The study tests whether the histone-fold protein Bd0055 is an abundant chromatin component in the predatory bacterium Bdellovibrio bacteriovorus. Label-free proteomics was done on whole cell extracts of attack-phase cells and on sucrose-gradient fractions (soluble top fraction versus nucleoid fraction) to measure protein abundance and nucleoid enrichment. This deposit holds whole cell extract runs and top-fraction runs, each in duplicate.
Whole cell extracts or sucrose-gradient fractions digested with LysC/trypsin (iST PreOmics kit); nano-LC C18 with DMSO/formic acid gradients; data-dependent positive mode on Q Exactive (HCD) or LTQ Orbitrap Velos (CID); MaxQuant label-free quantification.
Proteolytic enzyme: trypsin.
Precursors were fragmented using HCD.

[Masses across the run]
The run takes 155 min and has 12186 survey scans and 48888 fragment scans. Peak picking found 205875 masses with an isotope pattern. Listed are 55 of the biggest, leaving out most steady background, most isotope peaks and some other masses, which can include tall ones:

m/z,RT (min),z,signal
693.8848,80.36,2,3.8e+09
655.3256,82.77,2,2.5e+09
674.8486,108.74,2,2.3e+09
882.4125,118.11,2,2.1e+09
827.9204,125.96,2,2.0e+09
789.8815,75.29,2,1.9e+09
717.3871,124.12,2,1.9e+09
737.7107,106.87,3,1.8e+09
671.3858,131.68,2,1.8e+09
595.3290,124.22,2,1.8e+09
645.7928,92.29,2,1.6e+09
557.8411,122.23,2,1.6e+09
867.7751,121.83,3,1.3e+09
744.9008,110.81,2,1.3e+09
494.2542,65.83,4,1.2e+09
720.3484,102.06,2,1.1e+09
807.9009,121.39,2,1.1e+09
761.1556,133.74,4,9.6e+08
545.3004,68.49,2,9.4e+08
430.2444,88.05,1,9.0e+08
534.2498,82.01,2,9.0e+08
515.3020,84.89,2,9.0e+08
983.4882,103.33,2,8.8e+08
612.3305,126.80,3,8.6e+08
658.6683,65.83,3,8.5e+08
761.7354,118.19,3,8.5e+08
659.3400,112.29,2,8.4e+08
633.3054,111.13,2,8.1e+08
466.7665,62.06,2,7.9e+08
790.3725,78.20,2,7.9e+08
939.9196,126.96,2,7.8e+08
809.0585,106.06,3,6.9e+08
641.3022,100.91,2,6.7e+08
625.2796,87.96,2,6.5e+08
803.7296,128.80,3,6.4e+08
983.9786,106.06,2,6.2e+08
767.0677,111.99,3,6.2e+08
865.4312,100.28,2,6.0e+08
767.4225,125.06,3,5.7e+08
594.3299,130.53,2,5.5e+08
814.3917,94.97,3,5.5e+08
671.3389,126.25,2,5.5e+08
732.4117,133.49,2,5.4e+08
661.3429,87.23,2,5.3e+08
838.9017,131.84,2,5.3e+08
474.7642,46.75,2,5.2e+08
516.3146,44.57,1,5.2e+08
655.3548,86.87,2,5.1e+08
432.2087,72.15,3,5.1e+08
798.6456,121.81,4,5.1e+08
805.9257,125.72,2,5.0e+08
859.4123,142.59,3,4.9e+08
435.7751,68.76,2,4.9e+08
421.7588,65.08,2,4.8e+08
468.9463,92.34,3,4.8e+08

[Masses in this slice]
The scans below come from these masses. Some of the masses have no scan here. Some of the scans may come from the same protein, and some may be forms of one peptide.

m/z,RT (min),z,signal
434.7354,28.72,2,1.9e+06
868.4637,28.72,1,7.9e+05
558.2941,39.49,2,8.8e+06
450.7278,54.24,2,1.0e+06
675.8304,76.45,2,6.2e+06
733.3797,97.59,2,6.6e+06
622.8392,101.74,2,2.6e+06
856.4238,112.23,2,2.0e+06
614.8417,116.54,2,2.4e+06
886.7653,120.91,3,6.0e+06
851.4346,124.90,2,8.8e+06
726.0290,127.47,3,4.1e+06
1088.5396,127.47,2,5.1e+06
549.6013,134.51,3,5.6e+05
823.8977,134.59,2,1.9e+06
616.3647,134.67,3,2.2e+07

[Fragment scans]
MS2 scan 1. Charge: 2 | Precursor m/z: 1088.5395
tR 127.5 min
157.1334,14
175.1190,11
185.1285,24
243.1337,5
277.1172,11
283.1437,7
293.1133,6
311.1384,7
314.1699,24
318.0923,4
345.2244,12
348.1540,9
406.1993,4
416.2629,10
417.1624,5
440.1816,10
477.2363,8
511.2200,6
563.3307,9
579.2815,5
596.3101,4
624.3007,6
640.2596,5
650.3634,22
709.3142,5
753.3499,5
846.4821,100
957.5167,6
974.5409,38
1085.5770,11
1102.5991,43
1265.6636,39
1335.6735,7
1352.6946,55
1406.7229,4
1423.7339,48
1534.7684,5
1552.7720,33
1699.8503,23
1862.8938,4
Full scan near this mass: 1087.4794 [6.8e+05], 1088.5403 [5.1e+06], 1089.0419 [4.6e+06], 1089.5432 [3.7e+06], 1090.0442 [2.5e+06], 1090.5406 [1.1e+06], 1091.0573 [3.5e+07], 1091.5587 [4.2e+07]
Ion assignments:
175.1190  y1
345.2244  y3
416.2629  y4
563.3307  y5
650.3634  y6
846.4821  y8
974.5409  y9
1102.5991  y10
1265.6636  y11
1352.6946  y12
1423.7339  y13
1552.7720  y14
1699.8503  y15
1862.8938  y16
185.1285  b2
314.1699  b3
477.2363  b4
624.3007  b5
753.3499  b6
957.5167  y9-NH3
1085.5770  y10-NH3
1335.6735  y12-NH3
1534.7684  y14-H2O
157.1334  a2
596.3101  a5
243.1337  internal LE
277.1172  internal FE
283.1437  internal YF-CO
293.1133  internal EY
311.1384  internal YF
348.1540  internal FEA
406.1993  internal LEY
440.1816  internal EYF
511.2200  internal YFEA
Likeliest peptide: ALEYFEASYQQPVSFAGLR, 0.99
Protein: Soluble lytic murein transglycosylase (Bd1285, Q6MNH0)

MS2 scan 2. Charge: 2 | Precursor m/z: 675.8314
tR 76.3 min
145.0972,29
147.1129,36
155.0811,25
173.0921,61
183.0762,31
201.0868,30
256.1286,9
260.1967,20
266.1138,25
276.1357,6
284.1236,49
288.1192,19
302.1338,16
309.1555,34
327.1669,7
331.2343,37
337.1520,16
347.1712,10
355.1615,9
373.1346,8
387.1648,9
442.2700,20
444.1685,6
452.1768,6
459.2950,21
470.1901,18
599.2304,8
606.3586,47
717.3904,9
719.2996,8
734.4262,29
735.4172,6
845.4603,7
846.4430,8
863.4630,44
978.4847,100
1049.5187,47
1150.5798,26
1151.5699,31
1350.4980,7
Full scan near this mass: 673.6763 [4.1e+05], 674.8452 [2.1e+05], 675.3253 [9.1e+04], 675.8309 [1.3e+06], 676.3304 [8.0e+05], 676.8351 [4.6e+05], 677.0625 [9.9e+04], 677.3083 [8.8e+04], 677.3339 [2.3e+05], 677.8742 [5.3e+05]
Ion assignments:
147.1129  y1
260.1967  y2
331.2343  y3
459.2950  y4
606.3586  y5
734.4262  y6
863.4630  y7
978.4847  y8
1049.5187  y9
1150.5798  y10
201.0868  b2
302.1338  b3
442.2700  y4-NH3
717.3904  y6-NH3
845.4603  y7-H2O
846.4430  y7-NH3
183.0762  b2-H2O
284.1236  b3-H2O
355.1615  b4-H2O
470.1901  b5-H2O
599.2304  b6-H2O
173.0921  a2
276.1357  internal QF
288.1192  internal TAD
347.1712  internal FQA
373.1346  internal DEQ
Likeliest peptide: EATADEQFQALK, 0.99
Protein: Soluble lytic murein transglycosylase (Bd1285, Q6MNH0)

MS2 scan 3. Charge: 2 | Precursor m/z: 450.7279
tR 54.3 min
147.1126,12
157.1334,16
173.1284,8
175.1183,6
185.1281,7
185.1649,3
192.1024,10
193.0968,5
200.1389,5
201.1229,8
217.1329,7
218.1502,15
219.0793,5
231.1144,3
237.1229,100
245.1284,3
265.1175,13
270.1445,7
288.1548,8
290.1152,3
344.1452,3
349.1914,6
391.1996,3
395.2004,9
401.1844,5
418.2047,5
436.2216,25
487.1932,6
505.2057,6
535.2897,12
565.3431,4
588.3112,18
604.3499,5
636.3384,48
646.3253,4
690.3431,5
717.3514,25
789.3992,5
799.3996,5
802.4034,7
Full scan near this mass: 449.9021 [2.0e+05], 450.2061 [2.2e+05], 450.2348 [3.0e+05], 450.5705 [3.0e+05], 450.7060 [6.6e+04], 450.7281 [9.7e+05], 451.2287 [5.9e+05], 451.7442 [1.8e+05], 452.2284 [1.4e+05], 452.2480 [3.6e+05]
Ion assignments:
147.1126  y1
218.1502  y2
349.1914  y3
436.2216  y4
535.2897  y5
636.3384  y6
799.3996  y7
265.1175  b2
200.1389  y2-H2O
201.1229  y2-NH3
391.1996  y7-H2O^2
237.1229  a2
219.0793  internal SM
270.1445  internal TVS-H2O
288.1548  internal TVS
290.1152  internal SMA
Likeliest peptide: TYTVSMAK, 0.99
Protein: Soluble lytic murein transglycosylase (Bd1285, Q6MNH0)

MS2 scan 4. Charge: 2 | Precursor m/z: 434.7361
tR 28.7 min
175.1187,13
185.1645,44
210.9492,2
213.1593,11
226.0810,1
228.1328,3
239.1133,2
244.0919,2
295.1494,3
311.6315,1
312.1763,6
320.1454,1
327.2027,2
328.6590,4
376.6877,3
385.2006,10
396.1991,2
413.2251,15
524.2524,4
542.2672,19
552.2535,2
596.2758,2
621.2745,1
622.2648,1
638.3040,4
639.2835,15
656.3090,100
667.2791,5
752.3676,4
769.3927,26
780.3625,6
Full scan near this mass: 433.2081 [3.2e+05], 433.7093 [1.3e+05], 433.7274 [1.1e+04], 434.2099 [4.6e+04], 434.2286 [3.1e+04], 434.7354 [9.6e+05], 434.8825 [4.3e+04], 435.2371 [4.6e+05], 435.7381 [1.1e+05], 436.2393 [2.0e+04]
Ion assignments:
175.1187  y1
312.1763  y2
413.2251  y3
542.2672  y4
656.3090  y5
328.6590  y5^2
769.3927  y6
385.2006  y6^2
213.1593  b2
327.2027  b3
295.1494  y2-NH3
396.1991  y3-NH3
524.2524  y4-H2O
638.3040  y5-H2O
639.2835  y5-NH3
320.1454  y5-NH3^2
752.3676  y6-NH3
376.6877  y6-NH3^2
185.1645  a2
226.0810  internal NE-H2O
228.1328  internal LN
239.1133  internal TH
244.0919  internal NE
Likeliest peptide: VLNETHR, 0.99
Protein: Soluble lytic murein transglycosylase (Bd1285, Q6MNH0)

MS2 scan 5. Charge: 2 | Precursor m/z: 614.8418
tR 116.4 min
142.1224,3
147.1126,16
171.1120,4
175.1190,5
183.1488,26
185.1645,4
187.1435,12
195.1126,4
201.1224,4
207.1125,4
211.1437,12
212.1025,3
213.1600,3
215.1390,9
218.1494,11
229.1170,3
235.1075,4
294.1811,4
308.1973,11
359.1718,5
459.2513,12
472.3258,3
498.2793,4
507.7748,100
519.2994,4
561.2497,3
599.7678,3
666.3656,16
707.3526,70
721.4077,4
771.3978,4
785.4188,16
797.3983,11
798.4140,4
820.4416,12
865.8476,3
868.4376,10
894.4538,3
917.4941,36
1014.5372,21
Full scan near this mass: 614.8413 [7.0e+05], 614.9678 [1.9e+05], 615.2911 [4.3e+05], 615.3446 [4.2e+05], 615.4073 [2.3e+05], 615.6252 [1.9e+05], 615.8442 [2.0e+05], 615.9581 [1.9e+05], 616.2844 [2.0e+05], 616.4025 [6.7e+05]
Ion assignments:
147.1126  y1
218.1494  y2
707.3526  y6
820.4416  y7
917.4941  y8
459.2513  y8^2
1014.5372  y9
507.7748  y9^2
215.1390  b2
201.1224  y2-NH3
294.1811  b3-H2O
187.1435  a2
183.1488  internal PL-CO
195.1126  internal PP
211.1437  internal PL
212.1025  internal PN
308.1973  internal PPL
359.1718  internal PNF
561.2497  internal PNFMA
Likeliest peptide: LTPPLPNFMAK, 0.99
Protein: Soluble lytic murein transglycosylase (Bd1285, Q6MNH0)

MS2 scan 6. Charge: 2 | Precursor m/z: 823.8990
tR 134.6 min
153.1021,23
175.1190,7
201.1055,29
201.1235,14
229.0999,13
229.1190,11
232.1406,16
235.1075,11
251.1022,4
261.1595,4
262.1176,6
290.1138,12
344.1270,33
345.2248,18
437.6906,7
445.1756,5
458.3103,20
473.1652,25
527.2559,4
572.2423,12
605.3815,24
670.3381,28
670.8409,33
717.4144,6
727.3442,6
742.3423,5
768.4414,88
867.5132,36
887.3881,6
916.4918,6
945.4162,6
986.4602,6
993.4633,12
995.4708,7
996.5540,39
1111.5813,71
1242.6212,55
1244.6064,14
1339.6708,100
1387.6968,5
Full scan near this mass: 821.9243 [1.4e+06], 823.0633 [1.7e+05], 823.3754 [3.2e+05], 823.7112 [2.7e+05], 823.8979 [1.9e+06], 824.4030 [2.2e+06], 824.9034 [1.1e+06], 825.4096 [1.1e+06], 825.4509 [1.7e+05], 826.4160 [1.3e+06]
Ion assignments:
175.1190  y1
232.1406  y2
345.2248  y3
458.3103  y4
605.3815  y5
768.4414  y6
867.5132  y7
996.5540  y8
1111.5813  y9
1242.6212  y10
1339.6708  y11
670.3381  y11^2
290.1138  b3-H2O
201.1055  internal PM-CO
201.1235  internal EV-CO
229.0999  internal PM
229.1190  internal EV
251.1022  internal SY
261.1595  internal FI
344.1270  internal PMD
572.2423  internal PMDEV
670.8409  y11^2 M+1
Likeliest peptide: GSYPMDEVYFILGR, 0.99
Protein: Soluble lytic murein transglycosylase (Bd1285, Q6MNH0)

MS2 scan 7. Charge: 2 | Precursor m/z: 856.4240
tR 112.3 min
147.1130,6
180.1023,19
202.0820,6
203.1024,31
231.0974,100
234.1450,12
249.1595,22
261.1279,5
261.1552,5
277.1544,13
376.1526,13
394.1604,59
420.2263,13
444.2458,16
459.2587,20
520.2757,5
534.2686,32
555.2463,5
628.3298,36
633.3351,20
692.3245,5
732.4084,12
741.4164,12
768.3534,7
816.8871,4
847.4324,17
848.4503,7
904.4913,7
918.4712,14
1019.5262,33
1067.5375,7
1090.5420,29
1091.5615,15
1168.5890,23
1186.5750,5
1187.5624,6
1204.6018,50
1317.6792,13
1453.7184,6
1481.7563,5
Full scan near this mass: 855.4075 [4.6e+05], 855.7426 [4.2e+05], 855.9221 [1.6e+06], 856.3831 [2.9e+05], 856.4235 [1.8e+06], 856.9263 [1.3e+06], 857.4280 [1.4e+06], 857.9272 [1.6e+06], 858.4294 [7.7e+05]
Ion assignments:
147.1130  y1
234.1450  y2
420.2263  y3
534.2686  y4
633.3351  y5
732.4084  y6
847.4324  y7
918.4712  y8
1019.5262  y9
1090.5420  y10
1204.6018  y11
1317.6792  y12
231.0974  b2
394.1604  b3
692.3245  b6
1186.5750  y11-H2O
1187.5624  y11-NH3
376.1526  b3-H2O
203.1024  a2
249.1595  internal YI-CO
277.1544  internal YI
Likeliest peptide: TEYINATADVVNWSK as its M+1 isotope, 0.99
Protein: Soluble lytic murein transglycosylase (Bd1285, Q6MNH0)

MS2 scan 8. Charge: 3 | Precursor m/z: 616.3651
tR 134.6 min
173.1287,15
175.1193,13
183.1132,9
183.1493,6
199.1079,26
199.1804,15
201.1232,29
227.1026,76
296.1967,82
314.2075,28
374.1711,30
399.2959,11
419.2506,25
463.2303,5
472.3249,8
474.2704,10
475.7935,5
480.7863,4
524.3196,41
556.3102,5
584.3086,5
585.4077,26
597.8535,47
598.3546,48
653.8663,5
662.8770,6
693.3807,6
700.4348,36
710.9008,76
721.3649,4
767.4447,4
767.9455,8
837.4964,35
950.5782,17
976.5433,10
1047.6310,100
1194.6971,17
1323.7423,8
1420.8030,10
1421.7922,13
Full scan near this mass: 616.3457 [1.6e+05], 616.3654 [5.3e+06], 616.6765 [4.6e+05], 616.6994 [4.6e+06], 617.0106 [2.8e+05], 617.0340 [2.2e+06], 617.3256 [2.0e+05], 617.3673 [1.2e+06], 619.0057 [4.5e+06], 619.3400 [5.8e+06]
Ion assignments:
175.1193  y1
472.3249  y4
585.4077  y5
700.4348  y6
837.4964  y7
419.2506  y7^2
950.5782  y8
475.7935  y8^2
1047.6310  y9
524.3196  y9^2
1194.6971  y10
597.8535  y10^2
1323.7423  y11
1420.8030  y12
710.9008  y12^2
767.4447  y13^2
201.1232  b2
314.2075  b3
653.8663  y11-NH3^2
183.1132  b2-H2O
296.1967  b3-H2O
173.1287  a2
199.1079  internal PE-CO
227.1026  internal PE
374.1711  internal PEF
463.2303  internal PLHD
584.3086  internal PEFPL
721.3649  internal PEFPLH
598.3546  y10^2 M+1
Likeliest peptide: LSLIPEFPLHDLALLR, 0.99
Protein: Soluble lytic murein transglycosylase (Bd1285, Q6MNH0)

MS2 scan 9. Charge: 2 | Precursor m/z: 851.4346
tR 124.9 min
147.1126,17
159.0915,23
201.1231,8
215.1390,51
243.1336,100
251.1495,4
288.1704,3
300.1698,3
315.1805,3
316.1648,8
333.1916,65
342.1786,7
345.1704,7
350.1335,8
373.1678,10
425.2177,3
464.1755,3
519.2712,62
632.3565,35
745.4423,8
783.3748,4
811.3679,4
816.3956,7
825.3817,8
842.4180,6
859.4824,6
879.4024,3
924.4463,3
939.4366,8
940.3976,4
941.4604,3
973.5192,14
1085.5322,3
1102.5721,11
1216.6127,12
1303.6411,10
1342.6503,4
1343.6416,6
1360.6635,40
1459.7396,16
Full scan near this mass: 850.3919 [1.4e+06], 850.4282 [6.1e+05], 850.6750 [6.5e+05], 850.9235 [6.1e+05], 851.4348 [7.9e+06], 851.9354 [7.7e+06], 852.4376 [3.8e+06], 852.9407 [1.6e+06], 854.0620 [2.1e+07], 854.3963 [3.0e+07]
Ion assignments:
147.1126  y1
333.1916  y2
519.2712  y3
632.3565  y4
745.4423  y5
859.4824  y6
973.5192  y7
1102.5721  y8
1216.6127  y9
1303.6411  y10
1360.6635  y11
1459.7396  y12
243.1336  b2
315.1805  y2-H2O
316.1648  y2-NH3
1085.5322  y8-NH3
1342.6503  y11-H2O
1343.6416  y11-NH3
940.3976  b9-NH3
215.1390  a2
300.1698  internal LW
342.1786  internal NNI
345.1704  internal WW-CO
373.1678  internal WW
159.0915  imm. W
Likeliest peptide: LEVGSNENNILWWK, 0.99
Protein: Soluble lytic murein transglycosylase (Bd1285, Q6MNH0)

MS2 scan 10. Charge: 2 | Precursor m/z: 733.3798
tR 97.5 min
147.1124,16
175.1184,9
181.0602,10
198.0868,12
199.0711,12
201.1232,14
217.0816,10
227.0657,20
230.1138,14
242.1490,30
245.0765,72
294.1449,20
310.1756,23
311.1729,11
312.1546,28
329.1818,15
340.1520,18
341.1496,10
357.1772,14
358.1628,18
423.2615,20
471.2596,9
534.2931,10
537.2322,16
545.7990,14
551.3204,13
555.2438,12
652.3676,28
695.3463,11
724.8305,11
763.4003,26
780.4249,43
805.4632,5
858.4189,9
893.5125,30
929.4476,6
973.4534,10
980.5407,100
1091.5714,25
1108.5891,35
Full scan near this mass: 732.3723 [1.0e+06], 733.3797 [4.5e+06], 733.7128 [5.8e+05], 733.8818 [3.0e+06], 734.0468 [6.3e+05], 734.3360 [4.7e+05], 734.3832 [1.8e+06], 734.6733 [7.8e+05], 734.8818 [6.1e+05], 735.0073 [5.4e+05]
Ion assignments:
147.1124  y1
310.1756  y2
423.2615  y3
551.3204  y4
652.3676  y5
780.4249  y6
893.5125  y7
980.5407  y8
1108.5891  y9
245.0765  b2
358.1628  b3
534.2931  y4-NH3
763.4003  y6-NH3
1091.5714  y9-NH3
545.7990  y9-H2O^2
227.0657  b2-H2O
340.1520  b3-H2O
555.2438  b5-H2O
217.0816  a2
201.1232  internal SI
230.1138  internal QT
242.1490  internal IQ
311.1729  internal IQS-H2O
329.1818  internal IQS
357.1772  internal DIQ
471.2596  internal IQTQ
Likeliest peptide: EDIQSIQTQLYK, 0.99
Protein: Soluble lytic murein transglycosylase (Bd1285, Q6MNH0)

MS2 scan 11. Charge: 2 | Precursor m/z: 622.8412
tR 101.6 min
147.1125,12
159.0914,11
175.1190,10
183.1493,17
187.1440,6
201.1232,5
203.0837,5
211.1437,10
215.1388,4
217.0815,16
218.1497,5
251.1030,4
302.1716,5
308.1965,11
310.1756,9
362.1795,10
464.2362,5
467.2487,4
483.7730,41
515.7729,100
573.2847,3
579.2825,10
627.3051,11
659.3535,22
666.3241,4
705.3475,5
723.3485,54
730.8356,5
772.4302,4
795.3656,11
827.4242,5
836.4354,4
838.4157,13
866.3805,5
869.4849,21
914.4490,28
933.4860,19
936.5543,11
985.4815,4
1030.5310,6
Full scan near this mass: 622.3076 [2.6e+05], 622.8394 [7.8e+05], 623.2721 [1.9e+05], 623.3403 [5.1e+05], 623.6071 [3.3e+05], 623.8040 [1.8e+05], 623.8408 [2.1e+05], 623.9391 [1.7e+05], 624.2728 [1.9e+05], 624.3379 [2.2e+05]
Against scan 5, the neutral mass is about 16.00 Da heavier. Shared peaks include scan 5's b2, y1 and y2. Shifted by that mass, divided by the ion's charge: that scan's y6 to 723.3485, y7 to 836.4354, y8 to 933.4860, y8^2 to 467.2487, y9 to 1030.5310.
Ion assignments:
147.1125  y1
218.1497  y2
723.3485  y6
362.1795  y6^2
836.4354  y7
933.4860  y8
467.2487  y8^2
1030.5310  y9
515.7729  y9^2
215.1388  b2
201.1232  y2-NH3
659.3535  y6-CH4SO
772.4302  y7-CH4SO
869.4849  y8-CH4SO
483.7730  y9-CH4SO^2
187.1440  a2
183.1493  internal PL-CO
211.1437  internal PL
308.1965  internal PPL
Likeliest peptide: LTPPLPNFM(ox)AK, 0.99
Protein: Soluble lytic murein transglycosylase (Bd1285, Q6MNH0)

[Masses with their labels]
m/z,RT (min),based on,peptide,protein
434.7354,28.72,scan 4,VLNETHR,Soluble lytic murein transglycosylase (Q6MNH0)
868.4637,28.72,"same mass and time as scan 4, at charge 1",VLNETHR,Soluble lytic murein transglycosylase (Q6MNH0)
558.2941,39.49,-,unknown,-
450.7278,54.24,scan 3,TYTVSMAK,Soluble lytic murein transglycosylase (Q6MNH0)
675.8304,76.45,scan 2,EATADEQFQALK,Soluble lytic murein transglycosylase (Q6MNH0)
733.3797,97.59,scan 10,EDIQSIQTQLYK,Soluble lytic murein transglycosylase (Q6MNH0)
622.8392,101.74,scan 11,LTPPLPNFM(ox)AK,Soluble lytic murein transglycosylase (Q6MNH0)
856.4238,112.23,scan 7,TEYINATADVVNWSK as its M+1 isotope,Soluble lytic murein transglycosylase (Q6MNH0)
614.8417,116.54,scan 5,LTPPLPNFMAK,Soluble lytic murein transglycosylase (Q6MNH0)
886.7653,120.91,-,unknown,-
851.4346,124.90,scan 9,LEVGSNENNILWWK,Soluble lytic murein transglycosylase (Q6MNH0)
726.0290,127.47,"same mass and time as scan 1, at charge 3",ALEYFEASYQQPVSFAGLR,Soluble lytic murein transglycosylase (Q6MNH0)
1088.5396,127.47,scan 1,ALEYFEASYQQPVSFAGLR,Soluble lytic murein transglycosylase (Q6MNH0)
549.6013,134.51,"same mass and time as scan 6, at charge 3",GSYPMDEVYFILGR,Soluble lytic murein transglycosylase (Q6MNH0)
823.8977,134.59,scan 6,GSYPMDEVYFILGR,Soluble lytic murein transglycosylase (Q6MNH0)
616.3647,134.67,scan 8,LSLIPEFPLHDLALLR,Soluble lytic murein transglycosylase (Q6MNH0)

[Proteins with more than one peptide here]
- Scans 1, 2, 3, 4, 5, 6, 7, 8, 9, 10 and 11: 10 peptides of Soluble lytic murein transglycosylase (Bd1285, Q6MNH0). These scans cover residues 58-68, 80-101, 116-131, 209-220, 262-273, 286-300, 339-345, 349-362 and 373-391 of its 747 residues.